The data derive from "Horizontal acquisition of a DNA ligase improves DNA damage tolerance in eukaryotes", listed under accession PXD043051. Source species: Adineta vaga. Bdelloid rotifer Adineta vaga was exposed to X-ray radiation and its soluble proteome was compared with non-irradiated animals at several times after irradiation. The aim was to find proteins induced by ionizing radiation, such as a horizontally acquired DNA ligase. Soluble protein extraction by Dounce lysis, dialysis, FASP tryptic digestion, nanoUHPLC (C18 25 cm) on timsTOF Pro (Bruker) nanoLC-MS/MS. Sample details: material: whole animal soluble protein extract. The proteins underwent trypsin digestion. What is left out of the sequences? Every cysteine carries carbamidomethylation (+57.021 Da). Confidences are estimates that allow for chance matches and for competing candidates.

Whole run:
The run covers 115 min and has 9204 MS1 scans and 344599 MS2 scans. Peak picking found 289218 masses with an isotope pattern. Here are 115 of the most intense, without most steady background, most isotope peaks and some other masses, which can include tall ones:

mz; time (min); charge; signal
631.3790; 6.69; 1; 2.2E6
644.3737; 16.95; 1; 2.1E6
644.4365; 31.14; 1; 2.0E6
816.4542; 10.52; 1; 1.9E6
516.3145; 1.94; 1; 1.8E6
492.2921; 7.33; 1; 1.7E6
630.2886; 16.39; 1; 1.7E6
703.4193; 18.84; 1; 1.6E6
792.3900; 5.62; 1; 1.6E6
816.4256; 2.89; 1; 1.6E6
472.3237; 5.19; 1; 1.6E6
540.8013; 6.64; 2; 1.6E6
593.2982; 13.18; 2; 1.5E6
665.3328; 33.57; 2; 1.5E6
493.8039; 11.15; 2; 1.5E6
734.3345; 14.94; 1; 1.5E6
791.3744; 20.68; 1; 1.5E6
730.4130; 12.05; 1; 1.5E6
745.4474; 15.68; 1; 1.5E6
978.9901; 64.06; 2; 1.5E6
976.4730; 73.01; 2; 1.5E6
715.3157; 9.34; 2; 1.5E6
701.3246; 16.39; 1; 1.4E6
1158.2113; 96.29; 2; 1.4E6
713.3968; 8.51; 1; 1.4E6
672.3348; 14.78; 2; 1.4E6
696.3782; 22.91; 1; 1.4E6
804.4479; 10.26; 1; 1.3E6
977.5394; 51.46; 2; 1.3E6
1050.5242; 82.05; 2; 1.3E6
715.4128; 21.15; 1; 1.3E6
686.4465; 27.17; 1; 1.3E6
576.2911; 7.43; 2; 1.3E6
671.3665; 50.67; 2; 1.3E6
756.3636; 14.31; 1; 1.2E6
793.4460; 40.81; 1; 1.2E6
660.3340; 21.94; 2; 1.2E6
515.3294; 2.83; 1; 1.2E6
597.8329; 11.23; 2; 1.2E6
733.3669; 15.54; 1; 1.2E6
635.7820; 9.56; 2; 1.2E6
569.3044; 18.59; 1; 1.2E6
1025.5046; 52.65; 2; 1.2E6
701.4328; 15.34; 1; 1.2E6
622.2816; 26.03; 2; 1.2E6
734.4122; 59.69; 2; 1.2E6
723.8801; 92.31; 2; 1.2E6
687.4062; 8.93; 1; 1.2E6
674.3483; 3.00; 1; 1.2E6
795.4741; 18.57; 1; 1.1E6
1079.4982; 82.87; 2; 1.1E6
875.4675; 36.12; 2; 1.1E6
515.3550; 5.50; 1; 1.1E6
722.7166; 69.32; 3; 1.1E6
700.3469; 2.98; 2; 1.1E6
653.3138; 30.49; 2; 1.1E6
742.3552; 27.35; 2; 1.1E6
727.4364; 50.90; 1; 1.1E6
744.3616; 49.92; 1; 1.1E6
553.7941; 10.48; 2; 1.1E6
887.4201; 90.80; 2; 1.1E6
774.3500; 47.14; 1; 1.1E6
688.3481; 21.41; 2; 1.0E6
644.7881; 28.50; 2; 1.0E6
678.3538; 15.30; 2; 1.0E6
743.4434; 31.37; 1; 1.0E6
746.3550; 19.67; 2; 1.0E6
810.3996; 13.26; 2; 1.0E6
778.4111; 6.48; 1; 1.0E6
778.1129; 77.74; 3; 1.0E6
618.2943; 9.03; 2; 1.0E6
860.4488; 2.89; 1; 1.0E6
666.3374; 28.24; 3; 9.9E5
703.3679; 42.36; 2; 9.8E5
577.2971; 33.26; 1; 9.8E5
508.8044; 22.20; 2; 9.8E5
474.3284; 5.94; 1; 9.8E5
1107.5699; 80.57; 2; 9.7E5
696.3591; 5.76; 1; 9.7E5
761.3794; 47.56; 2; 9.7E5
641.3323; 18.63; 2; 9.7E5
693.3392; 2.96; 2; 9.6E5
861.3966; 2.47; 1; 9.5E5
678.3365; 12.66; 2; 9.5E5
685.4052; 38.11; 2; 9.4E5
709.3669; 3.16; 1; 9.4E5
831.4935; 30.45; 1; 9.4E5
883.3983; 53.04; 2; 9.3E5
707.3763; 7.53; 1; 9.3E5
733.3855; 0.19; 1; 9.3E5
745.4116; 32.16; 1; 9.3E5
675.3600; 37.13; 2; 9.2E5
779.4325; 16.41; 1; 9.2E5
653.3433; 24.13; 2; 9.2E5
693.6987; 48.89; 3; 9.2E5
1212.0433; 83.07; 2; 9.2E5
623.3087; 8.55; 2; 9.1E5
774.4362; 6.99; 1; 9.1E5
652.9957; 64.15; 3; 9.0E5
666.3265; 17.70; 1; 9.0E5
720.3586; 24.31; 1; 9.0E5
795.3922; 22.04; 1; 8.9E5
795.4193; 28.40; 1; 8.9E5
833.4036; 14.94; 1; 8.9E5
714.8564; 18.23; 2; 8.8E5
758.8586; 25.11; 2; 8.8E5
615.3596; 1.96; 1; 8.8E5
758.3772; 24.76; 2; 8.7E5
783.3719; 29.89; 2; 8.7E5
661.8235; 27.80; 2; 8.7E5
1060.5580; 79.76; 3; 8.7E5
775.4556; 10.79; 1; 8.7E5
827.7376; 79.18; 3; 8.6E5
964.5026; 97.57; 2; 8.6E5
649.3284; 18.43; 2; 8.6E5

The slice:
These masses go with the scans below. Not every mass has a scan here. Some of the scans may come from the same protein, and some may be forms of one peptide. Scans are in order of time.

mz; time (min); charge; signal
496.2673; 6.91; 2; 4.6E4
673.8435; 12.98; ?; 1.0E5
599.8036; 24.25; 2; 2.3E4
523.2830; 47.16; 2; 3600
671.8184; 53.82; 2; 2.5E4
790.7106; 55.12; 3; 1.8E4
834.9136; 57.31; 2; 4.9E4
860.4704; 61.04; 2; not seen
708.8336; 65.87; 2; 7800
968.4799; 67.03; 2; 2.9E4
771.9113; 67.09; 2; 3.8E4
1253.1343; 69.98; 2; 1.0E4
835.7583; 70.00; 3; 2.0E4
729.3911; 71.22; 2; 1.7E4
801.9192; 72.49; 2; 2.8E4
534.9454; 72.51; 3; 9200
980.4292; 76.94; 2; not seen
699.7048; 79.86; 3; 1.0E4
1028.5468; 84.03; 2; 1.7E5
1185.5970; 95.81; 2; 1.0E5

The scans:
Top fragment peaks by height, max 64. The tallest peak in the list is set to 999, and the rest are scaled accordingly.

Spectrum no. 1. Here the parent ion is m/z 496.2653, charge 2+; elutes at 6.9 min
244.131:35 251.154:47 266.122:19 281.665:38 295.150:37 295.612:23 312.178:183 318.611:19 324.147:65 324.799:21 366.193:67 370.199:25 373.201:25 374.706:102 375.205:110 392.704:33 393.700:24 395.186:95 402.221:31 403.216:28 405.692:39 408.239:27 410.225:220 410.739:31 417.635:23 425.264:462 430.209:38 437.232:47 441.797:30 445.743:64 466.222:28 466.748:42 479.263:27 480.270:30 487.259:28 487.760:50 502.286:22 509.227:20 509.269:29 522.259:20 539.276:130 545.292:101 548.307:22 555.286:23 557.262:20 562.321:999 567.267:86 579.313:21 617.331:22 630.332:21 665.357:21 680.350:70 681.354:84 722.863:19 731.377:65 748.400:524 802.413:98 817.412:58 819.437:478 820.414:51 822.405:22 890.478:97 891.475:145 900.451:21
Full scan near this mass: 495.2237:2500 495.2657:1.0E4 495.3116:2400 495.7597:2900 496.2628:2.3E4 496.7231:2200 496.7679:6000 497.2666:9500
Candidates: {"TAAWHIHR": "weak", "TAAWHLHR": "weak"}
The I/L forms fit the peaks equally well.
Peak identities for the leading candidate: b3 at 244.131 | y4²⁺ at 281.665 | y2-NH3 at 295.150 | y2 at 312.178 | internal WH at 324.147 | y5-NH3²⁺ at 366.193 | y5²⁺ at 374.706 | internal AWH at 395.186 | y3-NH3 at 408.239 | y6²⁺ at 410.225 | y3 at 425.264 | b4 at 430.209 | y7-NH3²⁺ at 437.232 | y7²⁺ at 445.743 | internal AAWH at 466.222 | parent-H2O²⁺ at 487.259 | parent-NH3²⁺ at 487.760 | a5 at 539.276 | y4-NH3 at 545.292 | y4 at 562.321 | b5 at 567.267 | b6 at 680.350 | y5-NH3 at 731.377 | y5 at 748.400 | y6-NH3 at 802.413 | b7 at 817.412 | y6 at 819.437 | y7 at 890.478

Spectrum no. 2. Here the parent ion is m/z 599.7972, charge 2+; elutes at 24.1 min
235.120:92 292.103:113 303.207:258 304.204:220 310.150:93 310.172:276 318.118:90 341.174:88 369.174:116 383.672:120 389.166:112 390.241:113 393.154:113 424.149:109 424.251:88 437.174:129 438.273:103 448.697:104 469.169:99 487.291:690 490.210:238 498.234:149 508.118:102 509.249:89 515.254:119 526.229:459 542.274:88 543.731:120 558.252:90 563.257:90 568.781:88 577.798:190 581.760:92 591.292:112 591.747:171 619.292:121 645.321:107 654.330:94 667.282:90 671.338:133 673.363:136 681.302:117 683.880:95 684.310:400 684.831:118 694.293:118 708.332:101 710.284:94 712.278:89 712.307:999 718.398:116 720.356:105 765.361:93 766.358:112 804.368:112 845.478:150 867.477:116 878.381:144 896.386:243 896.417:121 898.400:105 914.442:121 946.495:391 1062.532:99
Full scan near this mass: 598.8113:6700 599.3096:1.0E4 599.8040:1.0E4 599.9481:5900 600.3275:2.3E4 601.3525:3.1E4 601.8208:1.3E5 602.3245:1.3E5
Candidates: {"HDTTAWPSVGK": "very strong"}
Peak identities: y3 at 303.207 | internal DTTA at 389.166 | y4 at 390.241 | b4-H2O at 437.174 | b8²⁺ at 448.697 | y5 at 487.291 | b9²⁺ at 498.234 | b5 at 526.229 | parent-NH3²⁺ at 591.292 | y6 at 673.363 | a6 at 684.310 | b6-H2O at 694.293 | b6 at 712.307 | b8-H2O at 878.381 | b8 at 896.386 | y9 at 946.495

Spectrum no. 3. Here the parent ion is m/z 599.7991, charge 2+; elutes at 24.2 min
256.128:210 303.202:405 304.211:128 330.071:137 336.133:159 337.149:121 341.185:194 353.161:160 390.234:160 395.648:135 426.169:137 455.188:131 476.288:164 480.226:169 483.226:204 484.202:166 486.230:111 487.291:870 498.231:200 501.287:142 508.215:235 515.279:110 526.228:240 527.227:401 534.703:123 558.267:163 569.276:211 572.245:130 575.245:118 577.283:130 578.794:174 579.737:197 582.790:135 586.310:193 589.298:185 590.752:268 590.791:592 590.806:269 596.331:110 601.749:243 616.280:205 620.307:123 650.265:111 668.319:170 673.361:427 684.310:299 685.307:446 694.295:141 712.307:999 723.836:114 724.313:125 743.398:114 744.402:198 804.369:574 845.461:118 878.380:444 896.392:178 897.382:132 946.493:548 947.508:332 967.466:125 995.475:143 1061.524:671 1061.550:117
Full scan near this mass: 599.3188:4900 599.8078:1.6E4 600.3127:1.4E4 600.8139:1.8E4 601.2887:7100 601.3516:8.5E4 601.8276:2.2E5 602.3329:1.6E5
The same precursor as scan 2 and at about the same time. Shared peaks include that scan's b6, b8, b9²⁺, y3, y4, y5, y6 and y9.
Candidates: {"HDTTAWPSVGK": "very strong"}
Peak identities: y3 at 303.202 | b3-H2O at 336.133 | y4 at 390.234 | b4 at 455.188 | y5 at 487.291 | b9²⁺ at 498.231 | b5-H2O at 508.215 | b5 at 526.228 | parent-H2O²⁺ at 590.791 | y6 at 673.361 | a6 at 684.310 | b6-H2O at 694.295 | b6 at 712.307 | y7 at 744.402 | y8 at 845.461 | b8-H2O at 878.380 | b8 at 896.392 | y9 at 946.493 | a9 at 967.466 | b9 at 995.475 | y10 at 1061.524

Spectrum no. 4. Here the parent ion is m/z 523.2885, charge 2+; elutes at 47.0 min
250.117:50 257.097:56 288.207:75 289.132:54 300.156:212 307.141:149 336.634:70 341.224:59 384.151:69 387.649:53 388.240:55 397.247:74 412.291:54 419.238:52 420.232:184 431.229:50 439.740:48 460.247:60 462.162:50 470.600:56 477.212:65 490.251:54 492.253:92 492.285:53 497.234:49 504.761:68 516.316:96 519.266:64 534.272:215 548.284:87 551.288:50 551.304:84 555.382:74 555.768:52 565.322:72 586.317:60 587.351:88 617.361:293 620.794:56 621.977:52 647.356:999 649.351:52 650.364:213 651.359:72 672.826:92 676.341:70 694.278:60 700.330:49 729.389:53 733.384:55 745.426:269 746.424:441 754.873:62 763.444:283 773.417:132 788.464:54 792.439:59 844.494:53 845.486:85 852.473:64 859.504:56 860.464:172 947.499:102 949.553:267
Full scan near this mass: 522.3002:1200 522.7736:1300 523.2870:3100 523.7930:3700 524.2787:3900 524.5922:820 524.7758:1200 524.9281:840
Candidates: {"ADLVLNICK": "strong"}
Peak identities: y2-H2O at 289.132 | b3 at 300.156 | y2 at 307.141 | y3 at 420.232 | y4 at 534.272 | y5 at 647.356 | y6 at 746.424 | y7 at 859.504

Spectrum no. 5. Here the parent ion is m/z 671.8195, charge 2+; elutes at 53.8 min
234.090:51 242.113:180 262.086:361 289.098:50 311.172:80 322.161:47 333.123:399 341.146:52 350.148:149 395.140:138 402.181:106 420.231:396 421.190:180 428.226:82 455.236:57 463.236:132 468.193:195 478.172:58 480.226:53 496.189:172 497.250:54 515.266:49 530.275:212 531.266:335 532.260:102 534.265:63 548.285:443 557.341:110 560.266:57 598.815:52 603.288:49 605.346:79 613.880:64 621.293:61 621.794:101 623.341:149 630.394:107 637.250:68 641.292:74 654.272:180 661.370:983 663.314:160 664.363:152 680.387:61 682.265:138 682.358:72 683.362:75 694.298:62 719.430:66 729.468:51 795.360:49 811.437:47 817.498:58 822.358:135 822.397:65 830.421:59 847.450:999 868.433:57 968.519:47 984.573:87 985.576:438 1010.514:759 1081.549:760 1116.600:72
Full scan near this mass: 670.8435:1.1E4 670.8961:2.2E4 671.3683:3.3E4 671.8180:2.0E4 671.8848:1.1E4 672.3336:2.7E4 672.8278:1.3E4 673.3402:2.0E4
Candidates: {"TCAYWLQCIK": "very strong"}
Peak identities: a2 at 234.090 | b2 at 262.086 | internal QC at 289.098 | b3 at 333.123 | internal YW at 350.148 | internal CAY at 395.140 | internal LQC at 402.181 | y3 at 420.231 | internal AYW at 421.190 | internal WLQ at 428.226 | internal YWL at 463.236 | a4 at 468.193 | b4-H2O at 478.172 | b4 at 496.189 | y7-NH3²⁺ at 497.250 | internal LQCI at 515.266 | y4-H2O at 530.275 | y4 at 548.285 | y9²⁺ at 621.293 | a5 at 654.272 | y5 at 661.370 | b5 at 682.265 | y6-NH3 at 830.421 | y6 at 847.450 | y7 at 1010.514 | y8 at 1081.549

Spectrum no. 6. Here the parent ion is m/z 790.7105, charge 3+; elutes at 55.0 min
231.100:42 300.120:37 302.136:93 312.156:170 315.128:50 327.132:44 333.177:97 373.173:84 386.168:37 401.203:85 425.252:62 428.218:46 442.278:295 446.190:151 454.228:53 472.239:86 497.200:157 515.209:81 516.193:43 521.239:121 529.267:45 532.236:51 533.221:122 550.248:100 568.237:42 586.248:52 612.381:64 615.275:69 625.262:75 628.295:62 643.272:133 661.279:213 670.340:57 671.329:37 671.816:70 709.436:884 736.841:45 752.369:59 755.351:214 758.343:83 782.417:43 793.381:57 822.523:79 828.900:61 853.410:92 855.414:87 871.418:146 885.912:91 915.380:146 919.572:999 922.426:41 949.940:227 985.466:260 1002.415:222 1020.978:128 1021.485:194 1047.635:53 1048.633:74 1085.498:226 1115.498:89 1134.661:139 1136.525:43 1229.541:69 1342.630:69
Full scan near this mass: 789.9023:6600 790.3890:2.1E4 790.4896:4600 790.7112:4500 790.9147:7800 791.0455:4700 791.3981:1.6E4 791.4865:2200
Candidates: {"VTEAAGADALELNLSCPHGMGEK": "very strong"}
Peak identities: internal TEA at 302.136 | b3-H2O at 312.156 | internal AGAD at 315.128 | y3 at 333.177 | internal TEAA at 373.173 | b4 at 401.203 | b5-H2O at 454.228 | b5 at 472.239 | y5 at 521.239 | b6 at 529.267 | y11²⁺ at 615.275 | y12²⁺ at 671.816 | y7 at 755.351 | y16²⁺ at 885.912 | y8 at 915.380 | y18²⁺ at 949.940 | y19²⁺ at 985.466 | y9 at 1002.415 | y20²⁺ at 1020.978 | y20²⁺ 13C at 1021.485 | y21²⁺ at 1085.498 | y10 at 1115.498 | y11 at 1229.541 | y12 at 1342.630

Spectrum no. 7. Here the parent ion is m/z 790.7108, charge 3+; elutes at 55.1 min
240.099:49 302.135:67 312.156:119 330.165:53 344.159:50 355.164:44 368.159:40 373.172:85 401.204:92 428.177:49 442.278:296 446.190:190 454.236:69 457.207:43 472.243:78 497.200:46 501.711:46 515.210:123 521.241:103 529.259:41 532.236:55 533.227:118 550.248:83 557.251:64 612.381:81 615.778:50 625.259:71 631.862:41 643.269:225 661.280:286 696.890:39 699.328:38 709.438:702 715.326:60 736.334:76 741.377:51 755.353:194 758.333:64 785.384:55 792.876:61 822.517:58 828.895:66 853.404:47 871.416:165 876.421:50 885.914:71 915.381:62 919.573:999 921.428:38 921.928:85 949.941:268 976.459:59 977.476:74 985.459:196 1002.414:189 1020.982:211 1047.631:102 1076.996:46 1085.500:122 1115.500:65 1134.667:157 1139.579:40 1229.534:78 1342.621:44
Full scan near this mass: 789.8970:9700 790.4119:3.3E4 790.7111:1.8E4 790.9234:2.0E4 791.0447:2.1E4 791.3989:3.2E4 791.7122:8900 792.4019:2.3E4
The same precursor as scan 6 and at about the same time. Recurring here: scan 6's y10, y11, y12, y16²⁺, y18²⁺, y19²⁺, y20²⁺ and y21²⁺.
Candidates: {"VTEAAGADALELNLSCPHGMGEK": "very strong"}
Peak identities: internal TEA at 302.135 | b3-H2O at 312.156 | b3 at 330.165 | internal TEAA at 373.172 | b4 at 401.204 | b5-H2O at 454.236 | b5 at 472.243 | y9²⁺ at 501.711 | y5 at 521.241 | b6 at 529.259 | b8 at 715.326 | y13²⁺ at 736.334 | y7 at 755.353 | y14²⁺ at 792.876 | y16²⁺ at 885.914 | y8 at 915.381 | y17²⁺ at 921.428 | y18²⁺ at 949.941 | y19-H2O²⁺ at 976.459 | y19²⁺ at 985.459 | y9 at 1002.414 | y20²⁺ at 1020.982 | y21-NH3²⁺ at 1076.996 | y21²⁺ at 1085.500 | y10 at 1115.500 | y11 at 1229.534 | y12 at 1342.621

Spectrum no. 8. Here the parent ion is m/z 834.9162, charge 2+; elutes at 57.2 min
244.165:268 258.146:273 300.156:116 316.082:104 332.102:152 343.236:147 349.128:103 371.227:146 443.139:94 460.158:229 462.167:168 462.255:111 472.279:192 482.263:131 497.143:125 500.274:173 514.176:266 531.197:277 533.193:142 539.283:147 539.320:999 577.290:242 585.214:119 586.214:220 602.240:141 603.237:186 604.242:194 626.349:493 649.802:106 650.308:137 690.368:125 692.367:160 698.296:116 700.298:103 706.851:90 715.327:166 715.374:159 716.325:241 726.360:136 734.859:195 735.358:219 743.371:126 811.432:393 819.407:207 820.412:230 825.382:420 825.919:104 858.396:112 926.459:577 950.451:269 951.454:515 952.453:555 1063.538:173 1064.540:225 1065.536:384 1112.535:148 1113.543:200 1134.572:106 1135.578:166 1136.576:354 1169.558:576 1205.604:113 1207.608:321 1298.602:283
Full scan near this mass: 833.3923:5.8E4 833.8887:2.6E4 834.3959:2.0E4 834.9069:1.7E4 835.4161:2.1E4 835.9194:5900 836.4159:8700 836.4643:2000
Candidates: {"SLGLEGWDGQSPPTPK": "very strong"}
Peak identities: y2 at 244.165 | b3 at 258.146 | internal GLE at 300.156 | a4 at 343.236 | b4 at 371.227 | a5 at 472.279 | b5-H2O at 482.263 | b5 at 500.274 | b6-H2O at 539.283 | y5 at 539.320 | y6 at 626.349 | y12²⁺ at 649.802 | y12²⁺ 13C at 650.308 | a7 at 715.374 | y14²⁺ at 734.859 | y14²⁺ 13C at 735.358 | b7 at 743.371 | y8 at 811.432 | parent-H2O²⁺ at 825.919 | b8 at 858.396 | y9 at 926.459 | y10 at 1112.535 | y10 13C at 1113.543 | y11 at 1169.558 | y12 at 1298.602

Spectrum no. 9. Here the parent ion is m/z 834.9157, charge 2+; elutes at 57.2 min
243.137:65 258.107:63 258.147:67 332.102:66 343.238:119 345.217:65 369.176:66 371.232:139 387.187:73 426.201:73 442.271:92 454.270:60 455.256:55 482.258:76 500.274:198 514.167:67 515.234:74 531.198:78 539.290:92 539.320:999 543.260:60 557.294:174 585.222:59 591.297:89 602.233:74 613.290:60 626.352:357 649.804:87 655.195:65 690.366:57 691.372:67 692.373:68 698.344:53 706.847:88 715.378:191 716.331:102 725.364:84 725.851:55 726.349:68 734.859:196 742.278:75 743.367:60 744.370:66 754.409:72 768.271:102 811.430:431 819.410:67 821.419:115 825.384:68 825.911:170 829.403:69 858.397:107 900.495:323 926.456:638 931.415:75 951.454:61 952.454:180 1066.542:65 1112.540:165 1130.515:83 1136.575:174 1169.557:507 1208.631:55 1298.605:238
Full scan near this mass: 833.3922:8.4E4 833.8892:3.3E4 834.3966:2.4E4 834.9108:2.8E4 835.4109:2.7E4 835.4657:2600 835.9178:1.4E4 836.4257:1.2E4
Same precursor as scan 8 and at about the same time. The peaks in common include that scan's y6, y8, y9, y10, y11, y12, y12²⁺ and y14²⁺.
Candidates: {"SLGLEGWDGQSPPTPK": "very strong"}
Peak identities: internal LE at 243.137 | b3 at 258.147 | y3 at 345.217 | b4 at 371.232 | y4 at 442.271 | b5-H2O at 482.258 | b5 at 500.274 | b6-H2O at 539.290 | y5 at 539.320 | b6 at 557.294 | y6 at 626.352 | y12²⁺ at 649.804 | a7 at 715.378 | b7-H2O at 725.364 | y14-H2O²⁺ at 725.851 | y14-NH3²⁺ at 726.349 | y14²⁺ at 734.859 | b7 at 743.367 | y7 at 754.409 | y8 at 811.430 | parent-H2O²⁺ at 825.911 | b8 at 858.397 | y9 at 926.456 | y10 at 1112.540 | b11 at 1130.515 | y11 at 1169.557 | y12 at 1298.605

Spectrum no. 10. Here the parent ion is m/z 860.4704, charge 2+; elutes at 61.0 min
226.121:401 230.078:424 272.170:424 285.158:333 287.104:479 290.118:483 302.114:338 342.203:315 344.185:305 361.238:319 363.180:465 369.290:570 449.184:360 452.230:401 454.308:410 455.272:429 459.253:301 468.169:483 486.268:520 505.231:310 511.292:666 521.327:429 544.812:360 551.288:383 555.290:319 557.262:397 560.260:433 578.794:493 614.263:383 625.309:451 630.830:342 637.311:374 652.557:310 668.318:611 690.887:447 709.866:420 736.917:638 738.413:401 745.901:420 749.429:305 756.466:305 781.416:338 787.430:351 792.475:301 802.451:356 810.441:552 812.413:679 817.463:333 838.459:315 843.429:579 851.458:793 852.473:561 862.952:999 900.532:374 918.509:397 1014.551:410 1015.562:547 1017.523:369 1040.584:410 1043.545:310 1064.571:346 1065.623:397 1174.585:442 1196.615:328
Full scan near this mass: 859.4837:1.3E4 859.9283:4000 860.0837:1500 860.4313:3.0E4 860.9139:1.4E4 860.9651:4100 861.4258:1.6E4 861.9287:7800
Candidates: {"TFSLEKDLITNVSPR": "weak"}
Peak identities: y2 at 272.170 | y5-NH3 at 555.290 | parent-H2O²⁺ at 851.458 | y9 at 1014.551

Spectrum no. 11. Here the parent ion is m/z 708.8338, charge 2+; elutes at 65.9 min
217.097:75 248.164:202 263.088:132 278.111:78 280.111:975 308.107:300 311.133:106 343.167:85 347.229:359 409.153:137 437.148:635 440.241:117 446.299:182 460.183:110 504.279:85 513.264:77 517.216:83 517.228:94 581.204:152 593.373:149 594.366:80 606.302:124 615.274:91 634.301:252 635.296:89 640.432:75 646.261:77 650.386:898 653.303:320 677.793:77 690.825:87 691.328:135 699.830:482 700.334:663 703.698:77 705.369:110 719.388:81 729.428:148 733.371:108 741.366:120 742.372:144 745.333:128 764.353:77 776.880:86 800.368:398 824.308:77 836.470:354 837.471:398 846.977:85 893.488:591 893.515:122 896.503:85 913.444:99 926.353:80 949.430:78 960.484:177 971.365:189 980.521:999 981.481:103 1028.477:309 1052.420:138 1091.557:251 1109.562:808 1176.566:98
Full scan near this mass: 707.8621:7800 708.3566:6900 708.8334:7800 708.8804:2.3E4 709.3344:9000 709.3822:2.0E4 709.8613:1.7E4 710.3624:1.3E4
Candidates: {"CFESGWGFVVTK": "very strong"}
Peak identities: y2 at 248.164 | a2 at 280.111 | b2 at 308.107 | y3 at 347.229 | a3 at 409.153 | b3 at 437.148 | y4 at 446.299 | internal ESGW at 460.183 | b5 at 581.204 | y5 at 593.373 | y6 at 650.386 | parent-H2O²⁺ at 699.830 | parent-NH3²⁺ at 700.334 | b7 at 824.308 | y7 at 836.470 | y8 at 893.488 | b8 at 971.365 | y9 at 980.521 | b9-H2O at 1052.420 | y10-H2O at 1091.557 | y10 at 1109.562

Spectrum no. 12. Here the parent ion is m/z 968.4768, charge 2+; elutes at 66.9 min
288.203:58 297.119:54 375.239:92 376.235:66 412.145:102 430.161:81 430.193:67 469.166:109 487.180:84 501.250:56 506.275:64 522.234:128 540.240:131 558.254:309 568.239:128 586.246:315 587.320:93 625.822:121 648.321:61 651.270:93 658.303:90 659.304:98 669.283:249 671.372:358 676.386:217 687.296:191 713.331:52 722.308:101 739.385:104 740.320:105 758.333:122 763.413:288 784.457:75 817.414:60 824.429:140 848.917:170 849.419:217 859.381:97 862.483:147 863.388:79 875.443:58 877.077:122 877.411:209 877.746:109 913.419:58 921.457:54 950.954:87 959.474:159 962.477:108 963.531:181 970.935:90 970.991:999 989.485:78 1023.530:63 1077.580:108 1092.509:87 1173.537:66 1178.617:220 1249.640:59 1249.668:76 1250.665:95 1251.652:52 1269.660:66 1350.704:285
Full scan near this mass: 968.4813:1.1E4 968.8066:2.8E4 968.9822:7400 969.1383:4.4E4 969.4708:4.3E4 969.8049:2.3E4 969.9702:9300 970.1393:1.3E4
Candidates: {"EGGADGVTATNTVSGLMSIR": "very strong"}
Peak identities: y2 at 288.203 | b4-H2O at 297.119 | y3 at 375.239 | b5-H2O at 412.145 | b5 at 430.161 | b6-H2O at 469.166 | b6 at 487.180 | y4 at 506.275 | a7 at 558.254 | b7-H2O at 568.239 | b7 at 586.246 | a8 at 659.304 | b8-H2O at 669.283 | y6 at 676.386 | b8 at 687.296 | b9-H2O at 740.320 | b9 at 758.333 | y7 at 763.413 | b10 at 859.381 | y8 at 862.483 | y18²⁺ at 875.443 | parent-H2O²⁺ at 959.474 | y9 at 963.531 | y10 at 1077.580 | b13 at 1173.537 | y11 at 1178.617 | y12 at 1249.668 | y12 13C at 1250.665 | y13 at 1350.704

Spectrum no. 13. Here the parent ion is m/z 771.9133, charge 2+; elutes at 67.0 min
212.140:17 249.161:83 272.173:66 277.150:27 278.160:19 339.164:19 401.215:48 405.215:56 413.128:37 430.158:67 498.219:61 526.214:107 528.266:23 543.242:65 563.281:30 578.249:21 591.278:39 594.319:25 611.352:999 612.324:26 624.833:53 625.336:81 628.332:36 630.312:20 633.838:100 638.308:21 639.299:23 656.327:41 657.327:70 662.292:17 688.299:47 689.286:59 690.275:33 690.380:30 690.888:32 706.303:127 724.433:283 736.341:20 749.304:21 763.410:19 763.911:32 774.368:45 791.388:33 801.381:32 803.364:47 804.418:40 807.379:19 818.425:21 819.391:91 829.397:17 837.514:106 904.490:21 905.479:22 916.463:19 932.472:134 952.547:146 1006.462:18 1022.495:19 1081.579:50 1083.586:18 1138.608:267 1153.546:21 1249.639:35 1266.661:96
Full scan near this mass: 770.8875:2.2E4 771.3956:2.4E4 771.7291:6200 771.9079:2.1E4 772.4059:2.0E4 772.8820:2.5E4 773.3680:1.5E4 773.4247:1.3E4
Candidates: {"YLQGEDIIPLEPR": "very strong"}
Peak identities: a2 at 249.161 | y2 at 272.173 | b2 at 277.150 | y3 at 401.215 | b3 at 405.215 | internal QGED at 430.158 | a5 at 563.281 | b5 at 591.278 | y5-NH3 at 594.319 | y5 at 611.352 | y11-H2O²⁺ at 624.833 | y11-H2O²⁺ 13C at 625.336 | y11²⁺ at 633.838 | b6-H2O at 688.299 | b6-NH3 at 689.286 | y12²⁺ at 690.380 | y12²⁺ 13C at 690.888 | b6 at 706.303 | y6 at 724.433 | parent-NH3²⁺ at 763.410 | parent-NH3²⁺ 13C at 763.911 | a7 at 791.388 | b7-H2O at 801.381 | b7 at 819.391 | y7 at 837.514 | b8 at 932.472 | y8 at 952.547 | y9 at 1081.579 | y10 at 1138.608 | y11-NH3 at 1249.639 | y11 at 1266.661

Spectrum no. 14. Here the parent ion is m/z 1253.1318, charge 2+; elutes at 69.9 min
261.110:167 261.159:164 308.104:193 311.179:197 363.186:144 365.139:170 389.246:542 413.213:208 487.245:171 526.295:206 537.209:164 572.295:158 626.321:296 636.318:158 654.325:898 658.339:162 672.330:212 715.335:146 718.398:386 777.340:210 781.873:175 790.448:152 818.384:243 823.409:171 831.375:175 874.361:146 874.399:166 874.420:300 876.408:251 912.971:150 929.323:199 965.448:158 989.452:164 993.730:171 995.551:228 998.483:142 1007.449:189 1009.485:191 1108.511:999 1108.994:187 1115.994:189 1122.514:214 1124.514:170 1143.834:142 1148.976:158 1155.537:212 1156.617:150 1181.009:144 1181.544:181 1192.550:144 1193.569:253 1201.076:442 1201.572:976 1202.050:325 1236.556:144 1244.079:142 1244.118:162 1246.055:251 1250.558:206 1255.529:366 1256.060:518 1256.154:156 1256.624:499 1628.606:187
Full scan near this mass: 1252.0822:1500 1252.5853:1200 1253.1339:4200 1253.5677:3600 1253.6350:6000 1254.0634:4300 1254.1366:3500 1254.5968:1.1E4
Candidates: {"GTTSGHIYGPGQGSFINIELISEK": "weak", "IYPNVAFRSYTMLETSNETLR": "very weak"}
More than one peptide fits the precursor and some of the fragments.
Peak identities for the leading candidate: y3 at 363.186 | a7 at 626.321 | b7-H2O at 636.318 | b7 at 654.325 | b15-H2O²⁺ at 715.335 | y6 at 718.398 | b9 at 874.399 | parent-H2O²⁺ at 1244.118

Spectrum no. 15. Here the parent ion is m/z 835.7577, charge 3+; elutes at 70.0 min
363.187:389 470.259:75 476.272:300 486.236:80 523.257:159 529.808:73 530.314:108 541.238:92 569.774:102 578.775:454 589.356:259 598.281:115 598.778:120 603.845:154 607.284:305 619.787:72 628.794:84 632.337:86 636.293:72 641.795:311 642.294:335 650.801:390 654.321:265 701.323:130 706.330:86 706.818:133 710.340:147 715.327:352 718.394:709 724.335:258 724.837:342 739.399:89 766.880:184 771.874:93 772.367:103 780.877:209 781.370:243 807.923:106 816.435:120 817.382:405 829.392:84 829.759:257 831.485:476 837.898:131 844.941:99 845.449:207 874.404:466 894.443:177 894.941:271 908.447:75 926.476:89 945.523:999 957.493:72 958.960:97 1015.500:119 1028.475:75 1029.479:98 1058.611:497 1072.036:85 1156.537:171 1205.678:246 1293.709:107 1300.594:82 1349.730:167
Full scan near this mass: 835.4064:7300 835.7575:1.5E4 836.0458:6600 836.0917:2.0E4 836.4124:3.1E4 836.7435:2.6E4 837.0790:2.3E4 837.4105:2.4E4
Candidates: {"GTTSGHIYGPGQGSFINIELISEK": "very strong"}
Peak identities: y3 at 363.187 | internal INIE at 470.259 | y4 at 476.272 | b10²⁺ at 486.236 | y9²⁺ at 529.808 | b6 at 541.238 | b12-H2O²⁺ at 569.774 | b12²⁺ at 578.775 | y5 at 589.356 | b13-H2O²⁺ at 598.281 | b13-H2O²⁺ 13C at 598.778 | b13²⁺ at 607.284 | b14-H2O²⁺ at 641.795 | b14-NH3²⁺ at 642.294 | b14²⁺ at 650.801 | b7 at 654.321 | b15-H2O²⁺ at 715.327 | y6 at 718.394 | b15²⁺ at 724.335 | b15²⁺ 13C at 724.837 | y13²⁺ at 739.399 | b16-H2O²⁺ at 771.874 | b16-NH3²⁺ at 772.367 | b16²⁺ at 780.877 | y15-NH3²⁺ at 807.923 | y15²⁺ at 816.435 | b8 at 817.382 | b17-NH3²⁺ at 829.392 | parent-H2O³⁺ at 829.759 | y7 at 831.485 | b17²⁺ at 837.898 | y16²⁺ at 844.941 | b9 at 874.404 | b18²⁺ at 894.443 | b18²⁺ 13C at 894.941 | y17²⁺ at 926.476 | y8 at 945.523 | b19²⁺ at 958.960 | b20²⁺ at 1015.500 | b11 at 1028.475 | y9 at 1058.611 | b21²⁺ at 1072.036 | b12 at 1156.537 | y10 at 1205.678 | b14 at 1300.594 | y12 at 1349.730

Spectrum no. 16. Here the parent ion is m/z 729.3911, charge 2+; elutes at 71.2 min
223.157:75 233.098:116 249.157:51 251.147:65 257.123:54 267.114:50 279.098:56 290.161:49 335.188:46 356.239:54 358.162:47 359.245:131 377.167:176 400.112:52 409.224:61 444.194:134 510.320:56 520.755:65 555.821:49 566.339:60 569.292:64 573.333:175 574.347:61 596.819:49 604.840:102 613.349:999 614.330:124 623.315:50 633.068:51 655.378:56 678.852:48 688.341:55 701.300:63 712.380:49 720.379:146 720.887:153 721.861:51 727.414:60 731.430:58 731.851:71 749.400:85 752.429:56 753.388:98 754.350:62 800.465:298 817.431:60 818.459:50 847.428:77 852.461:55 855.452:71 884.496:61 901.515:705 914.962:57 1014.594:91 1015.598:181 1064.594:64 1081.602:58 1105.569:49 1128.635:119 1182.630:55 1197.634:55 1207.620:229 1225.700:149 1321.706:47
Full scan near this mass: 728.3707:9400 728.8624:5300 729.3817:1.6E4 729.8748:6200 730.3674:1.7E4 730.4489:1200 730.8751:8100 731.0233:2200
Candidates: {"MTPNITNIVDIAR": "very strong"}
Peak identities: b2 at 233.098 | y3 at 359.245 | b4 at 444.194 | y10-H2O²⁺ at 555.821 | y5 at 573.333 | y11-NH3²⁺ at 604.840 | y11²⁺ at 613.349 | parent-H2O²⁺ at 720.379 | parent-NH3²⁺ at 720.887 | b7-H2O at 754.350 | y7 at 800.465 | y8-NH3 at 884.496 | y8 at 901.515 | y9 at 1014.594 | y10 at 1128.635 | y11 at 1225.700

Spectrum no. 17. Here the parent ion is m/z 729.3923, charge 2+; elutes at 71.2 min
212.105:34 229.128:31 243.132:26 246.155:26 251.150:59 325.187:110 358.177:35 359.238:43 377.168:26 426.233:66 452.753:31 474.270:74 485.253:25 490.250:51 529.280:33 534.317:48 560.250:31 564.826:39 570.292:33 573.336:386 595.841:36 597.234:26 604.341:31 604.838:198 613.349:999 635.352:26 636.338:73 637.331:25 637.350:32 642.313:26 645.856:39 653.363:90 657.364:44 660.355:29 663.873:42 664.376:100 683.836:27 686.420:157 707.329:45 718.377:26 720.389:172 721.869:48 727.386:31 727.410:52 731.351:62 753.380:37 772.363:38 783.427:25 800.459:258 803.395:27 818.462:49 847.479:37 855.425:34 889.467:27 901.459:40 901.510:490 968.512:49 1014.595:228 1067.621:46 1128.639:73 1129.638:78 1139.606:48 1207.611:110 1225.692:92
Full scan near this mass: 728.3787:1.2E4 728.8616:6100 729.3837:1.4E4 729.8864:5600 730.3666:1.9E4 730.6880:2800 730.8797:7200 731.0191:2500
Same precursor as scan 16 and at about the same time. Recurring here: scan 16's y3, y5, y7, y8, y9, y10, y11 and y11²⁺.
Candidates: {"MTPNITNIVDIAR": "very strong"}
Peak identities: internal PN at 212.105 | y2-NH3 at 229.128 | y2 at 246.155 | internal PNI at 325.187 | y3 at 359.238 | internal TPNI at 426.233 | y4 at 474.270 | y10²⁺ at 564.826 | y5 at 573.336 | y11-H2O²⁺ at 604.341 | y11-NH3²⁺ at 604.838 | y11²⁺ at 613.349 | internal PNITNI at 653.363 | y12²⁺ at 663.873 | y6 at 686.420 | parent-H2O²⁺ at 720.389 | b7 at 772.363 | y7 at 800.459 | y8 at 901.510 | y9 at 1014.595 | y10 at 1128.639 | y10 13C at 1129.638 | y11 at 1225.692

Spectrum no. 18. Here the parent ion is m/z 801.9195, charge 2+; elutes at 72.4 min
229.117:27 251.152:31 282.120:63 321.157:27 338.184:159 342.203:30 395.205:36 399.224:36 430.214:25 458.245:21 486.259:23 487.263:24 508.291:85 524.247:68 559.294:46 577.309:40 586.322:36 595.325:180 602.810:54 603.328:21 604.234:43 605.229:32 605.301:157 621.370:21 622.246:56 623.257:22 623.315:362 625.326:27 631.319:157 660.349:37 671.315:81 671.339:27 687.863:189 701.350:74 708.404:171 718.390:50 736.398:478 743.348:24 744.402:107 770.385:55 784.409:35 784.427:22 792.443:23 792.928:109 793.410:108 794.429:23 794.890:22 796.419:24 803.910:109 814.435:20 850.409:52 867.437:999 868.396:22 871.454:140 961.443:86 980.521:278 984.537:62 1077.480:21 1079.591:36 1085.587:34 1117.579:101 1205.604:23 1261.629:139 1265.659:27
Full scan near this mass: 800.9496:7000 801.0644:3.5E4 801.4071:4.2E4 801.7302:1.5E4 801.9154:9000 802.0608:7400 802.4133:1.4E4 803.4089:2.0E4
Candidates: {"DLIGSHLPVFGEYR": "very strong"}
Peak identities: b2 at 229.117 | internal HL at 251.152 | internal GSH at 282.120 | y2-NH3 at 321.157 | y2 at 338.184 | b3 at 342.203 | internal IGSH at 395.205 | b4 at 399.224 | b5 at 486.259 | y4 at 524.247 | y9²⁺ at 559.294 | a6 at 595.325 | y10²⁺ at 602.810 | b6-H2O at 605.301 | b6 at 623.315 | y11²⁺ at 631.319 | y5 at 671.315 | y12²⁺ at 687.863 | a7 at 708.404 | b7-H2O at 718.390 | b7 at 736.398 | y13²⁺ at 744.402 | y6 at 770.385 | parent-NH3²⁺ at 793.410 | y7-NH3 at 850.409 | y7 at 867.437 | y8 at 980.521 | b10 at 1079.591 | y9 at 1117.579 | y11 at 1261.629 | b12 at 1265.659

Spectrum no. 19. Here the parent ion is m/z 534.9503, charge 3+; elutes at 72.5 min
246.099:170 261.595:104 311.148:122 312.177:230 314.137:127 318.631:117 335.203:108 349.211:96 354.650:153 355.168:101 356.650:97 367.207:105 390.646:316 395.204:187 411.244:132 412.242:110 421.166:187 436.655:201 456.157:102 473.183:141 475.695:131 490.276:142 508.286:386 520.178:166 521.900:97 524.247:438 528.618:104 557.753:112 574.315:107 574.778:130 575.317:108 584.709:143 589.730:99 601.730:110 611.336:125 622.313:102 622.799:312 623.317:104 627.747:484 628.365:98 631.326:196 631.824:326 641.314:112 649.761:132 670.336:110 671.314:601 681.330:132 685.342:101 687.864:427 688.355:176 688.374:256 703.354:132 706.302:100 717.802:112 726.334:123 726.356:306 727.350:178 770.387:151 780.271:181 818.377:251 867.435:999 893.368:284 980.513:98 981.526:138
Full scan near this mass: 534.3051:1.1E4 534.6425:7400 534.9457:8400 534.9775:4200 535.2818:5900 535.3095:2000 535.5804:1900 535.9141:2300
Same neutral mass as scan 18, at another charge and at about the same time. Shared peaks include scan 18's b6, y4, y5, y6, y7, y8, y11²⁺ and y12²⁺.
Candidates: {"DLIGSHLPVFGEYR": "very strong"}
Peak identities: internal IGSH at 395.204 | y4 at 524.247 | y11-H2O²⁺ at 622.313 | y11-NH3²⁺ at 622.799 | b6 at 623.317 | y11²⁺ at 631.326 | y5 at 671.314 | y12²⁺ at 687.864 | y6 at 770.387 | y7 at 867.435 | y8 at 980.513

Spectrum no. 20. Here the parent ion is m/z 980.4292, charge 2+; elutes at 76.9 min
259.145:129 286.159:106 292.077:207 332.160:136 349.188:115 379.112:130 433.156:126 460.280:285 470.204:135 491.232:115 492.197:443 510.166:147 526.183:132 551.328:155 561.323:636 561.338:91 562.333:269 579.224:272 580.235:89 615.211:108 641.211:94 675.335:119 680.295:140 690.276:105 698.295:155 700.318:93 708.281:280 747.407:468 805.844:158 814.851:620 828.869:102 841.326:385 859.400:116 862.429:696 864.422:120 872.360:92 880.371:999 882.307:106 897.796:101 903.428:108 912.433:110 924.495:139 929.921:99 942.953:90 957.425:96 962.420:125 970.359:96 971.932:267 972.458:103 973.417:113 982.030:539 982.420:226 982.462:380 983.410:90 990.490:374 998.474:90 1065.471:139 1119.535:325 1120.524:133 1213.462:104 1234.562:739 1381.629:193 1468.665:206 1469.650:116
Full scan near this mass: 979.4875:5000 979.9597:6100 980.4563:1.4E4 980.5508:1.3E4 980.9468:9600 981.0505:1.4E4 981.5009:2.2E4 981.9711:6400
Candidates: {"SIMCSFDEQDWTELAK": "very strong"}
Peak identities: internal MC at 292.077 | b3 at 332.160 | internal MCS at 379.112 | y4 at 460.280 | b4 at 492.197 | internal CSFD at 510.166 | internal MCSF at 526.183 | y5 at 561.323 | b5 at 579.224 | b6-H2O at 708.281 | y6 at 747.407 | y13-H2O²⁺ at 805.844 | y13²⁺ at 814.851 | b7 at 841.326 | y7 at 862.429 | y14²⁺ at 880.371 | b8 at 970.359 | y8 at 990.490 | y9 at 1119.535 | b10 at 1213.462 | y10 at 1234.562 | y11 at 1381.629 | y12 at 1468.665

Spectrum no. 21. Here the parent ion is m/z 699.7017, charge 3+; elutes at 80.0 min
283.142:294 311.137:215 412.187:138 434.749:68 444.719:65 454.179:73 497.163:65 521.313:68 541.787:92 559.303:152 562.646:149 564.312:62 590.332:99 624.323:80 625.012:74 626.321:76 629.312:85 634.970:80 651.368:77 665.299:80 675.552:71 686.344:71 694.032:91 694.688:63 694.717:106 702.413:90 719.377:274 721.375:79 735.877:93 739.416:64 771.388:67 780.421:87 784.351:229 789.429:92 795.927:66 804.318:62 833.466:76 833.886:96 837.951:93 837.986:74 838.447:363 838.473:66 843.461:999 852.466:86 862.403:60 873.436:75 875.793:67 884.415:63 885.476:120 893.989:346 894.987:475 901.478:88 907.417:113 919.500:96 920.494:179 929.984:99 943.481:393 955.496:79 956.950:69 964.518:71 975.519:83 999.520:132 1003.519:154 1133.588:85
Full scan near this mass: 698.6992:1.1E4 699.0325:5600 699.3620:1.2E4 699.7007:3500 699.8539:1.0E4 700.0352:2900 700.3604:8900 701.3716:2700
Candidates: {"FYTPIDKVDVSIEICGLK": "strong"}
Peak identities: a2 at 283.142 | b2 at 311.137 | b3 at 412.187 | y15³⁺ at 562.646 | y5 at 590.332 | b11-H2O²⁺ at 624.323 | parent-NH3³⁺ at 694.032 | y6 at 719.377 | y15²⁺ at 843.461 | y16-NH3²⁺ at 885.476 | y16²⁺ at 893.989 | y8-H2O at 901.478 | y8 at 919.500 | b8 at 964.518 | y17²⁺ at 975.519 | y10 at 1133.588

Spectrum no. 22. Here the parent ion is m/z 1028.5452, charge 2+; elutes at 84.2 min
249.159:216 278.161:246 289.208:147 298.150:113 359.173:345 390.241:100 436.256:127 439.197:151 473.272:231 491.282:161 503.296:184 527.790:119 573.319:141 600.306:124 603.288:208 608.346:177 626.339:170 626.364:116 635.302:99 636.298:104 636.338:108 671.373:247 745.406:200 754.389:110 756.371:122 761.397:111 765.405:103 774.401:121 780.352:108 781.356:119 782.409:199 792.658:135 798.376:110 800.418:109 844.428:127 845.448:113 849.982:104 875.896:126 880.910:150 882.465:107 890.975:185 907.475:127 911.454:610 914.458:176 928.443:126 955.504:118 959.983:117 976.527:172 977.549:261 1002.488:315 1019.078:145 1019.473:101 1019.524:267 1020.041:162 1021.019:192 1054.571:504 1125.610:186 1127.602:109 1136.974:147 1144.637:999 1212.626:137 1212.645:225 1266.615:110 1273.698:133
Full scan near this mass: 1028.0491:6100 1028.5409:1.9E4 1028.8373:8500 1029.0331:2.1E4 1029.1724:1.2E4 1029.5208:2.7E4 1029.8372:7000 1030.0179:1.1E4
Candidates: {"FPNPFGLASAPPVTSGPMIR": "strong"}
Peak identities: b3 at 359.173 | b4-NH3 at 439.197 | y10²⁺ at 527.790 | y5 at 573.319 | b5 at 603.288 | b7-NH3 at 756.371 | y7 at 761.397 | b8 at 844.428 | b9-NH3 at 914.458 | b10 at 1002.488 | parent-H2O²⁺ at 1019.524 | parent-NH3²⁺ at 1020.041 | y10 at 1054.571 | y11 at 1125.610 | y12 at 1212.645
Likely co-fragmented peptide: YLLTYQEPAPIEYIVSR, charge 2, m/z 1028.05; its peaks: b3 at 390.241 | b6 at 782.409 | b7 at 911.454 | y10 at 1144.637

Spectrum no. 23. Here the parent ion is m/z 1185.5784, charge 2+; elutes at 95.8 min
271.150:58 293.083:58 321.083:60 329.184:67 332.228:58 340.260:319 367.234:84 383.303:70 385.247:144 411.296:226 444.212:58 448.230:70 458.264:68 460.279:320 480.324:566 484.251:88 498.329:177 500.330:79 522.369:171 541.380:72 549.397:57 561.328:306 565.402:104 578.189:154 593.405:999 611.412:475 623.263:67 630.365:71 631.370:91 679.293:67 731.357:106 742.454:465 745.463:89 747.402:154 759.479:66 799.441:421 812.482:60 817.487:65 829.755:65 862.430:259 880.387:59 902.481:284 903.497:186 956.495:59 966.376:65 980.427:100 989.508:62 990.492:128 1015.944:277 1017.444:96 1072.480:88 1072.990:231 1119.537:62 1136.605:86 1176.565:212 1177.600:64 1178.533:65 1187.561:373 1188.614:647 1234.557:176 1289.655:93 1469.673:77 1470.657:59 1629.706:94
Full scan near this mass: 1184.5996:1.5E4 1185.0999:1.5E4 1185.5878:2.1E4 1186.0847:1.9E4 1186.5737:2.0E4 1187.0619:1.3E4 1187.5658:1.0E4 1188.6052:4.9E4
Compared with scan 20, the neutral mass is about 410.30 Da heavier. The peaks in common include scan 20's y4, y5, y6, y7, y8, y9 and y10. Moved by the same mass: that scan's b3 to 742.454 (b7 here), b4 to 902.481 (b8 here), b5 to 989.508 (b9 here).
Candidates: {"IIIASIMCSFDEQDWTELAK": "very strong"}
Peak identities: b3 at 340.260 | a4 at 383.303 | internal IIAS at 385.247 | b4 at 411.296 | y4 at 460.279 | b5-H2O at 480.324 | b5 at 498.329 | y5 at 561.328 | b6-H2O at 593.405 | b6 at 611.412 | b7 at 742.454 | y6 at 747.402 | y7 at 862.430 | b8 at 902.481 | y16²⁺ at 980.427 | b9 at 989.508 | y8 at 990.492 | y17²⁺ at 1015.944 | y18²⁺ at 1072.480 | y9 at 1119.537 | parent-H2O²⁺ at 1176.565 | y10 at 1234.557

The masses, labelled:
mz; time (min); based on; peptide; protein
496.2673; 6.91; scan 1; TAAWHIHR (I or L uncertain); Dihydropyrimidine dehydrogenase [NADP(+)] (B2ZF83)
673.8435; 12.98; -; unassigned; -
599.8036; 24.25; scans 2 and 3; HDTTAWPSVGK; Dihydropyrimidine dehydrogenase [NADP(+)] (B2ZF83)
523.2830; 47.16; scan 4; ADLVLNICK; Dihydropyrimidine dehydrogenase [NADP(+)] (B2ZF83)
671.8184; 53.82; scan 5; TCAYWLQCIK; Dihydropyrimidine dehydrogenase [NADP(+)] (B2ZF83)
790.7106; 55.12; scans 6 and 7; VTEAAGADALELNLSCPHGMGEK; Dihydropyrimidine dehydrogenase [NADP(+)] (B2ZF83)
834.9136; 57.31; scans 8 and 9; SLGLEGWDGQSPPTPK; Dihydropyrimidine dehydrogenase [NADP(+)] (B2ZF83)
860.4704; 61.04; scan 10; TFSLEKDLITNVSPR (only a guess); Dihydropyrimidine dehydrogenase [NADP(+)] (B2ZF83), if the peptide is right
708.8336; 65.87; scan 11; CFESGWGFVVTK; Dihydropyrimidine dehydrogenase [NADP(+)] (B2ZF83)
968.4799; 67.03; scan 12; EGGADGVTATNTVSGLMSIR; Dihydropyrimidine dehydrogenase [NADP(+)] (B2ZF83)
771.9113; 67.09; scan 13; YLQGEDIIPLEPR; Dihydropyrimidine dehydrogenase [NADP(+)] (B2ZF83)
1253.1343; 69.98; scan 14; GTTSGHIYGPGQGSFINIELISEK (uncertain); Dihydropyrimidine dehydrogenase [NADP(+)] (B2ZF83), if the peptide is right
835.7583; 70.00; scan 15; GTTSGHIYGPGQGSFINIELISEK; Dihydropyrimidine dehydrogenase [NADP(+)] (B2ZF83)
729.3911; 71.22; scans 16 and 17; MTPNITNIVDIAR; Dihydropyrimidine dehydrogenase [NADP(+)] (B2ZF83)
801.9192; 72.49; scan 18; DLIGSHLPVFGEYR; Dihydropyrimidine dehydrogenase [NADP(+)] (B2ZF83)
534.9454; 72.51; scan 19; DLIGSHLPVFGEYR; Dihydropyrimidine dehydrogenase [NADP(+)] (B2ZF83)
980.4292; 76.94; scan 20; SIMCSFDEQDWTELAK; Dihydropyrimidine dehydrogenase [NADP(+)] (B2ZF83)
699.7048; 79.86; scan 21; FYTPIDKVDVSIEICGLK; Dihydropyrimidine dehydrogenase [NADP(+)] (B2ZF83)
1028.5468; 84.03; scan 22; FPNPFGLASAPPVTSGPMIR; Dihydropyrimidine dehydrogenase [NADP(+)] (B2ZF83)
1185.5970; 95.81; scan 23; IIIASIMCSFDEQDWTELAK; Dihydropyrimidine dehydrogenase [NADP(+)] (B2ZF83)

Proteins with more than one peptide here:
- Scans 1, 2, 3, 4, 5, 6, 7, 8, 9, 11, 12, 13, 15, 16, 17, 18, 19, 20, 21, 22 and 23: 16 peptides of Dihydropyrimidine dehydrogenase [NADP(+)] (B2ZF83, Adineta vaga). These scans cover residues 509-529, 533-570, 572-583, 602-635, 645-687, 697-705, 719-731, 735-765, 851-866 and 877-890 of its 968 residues. Scans 10 and 14 may belong here too.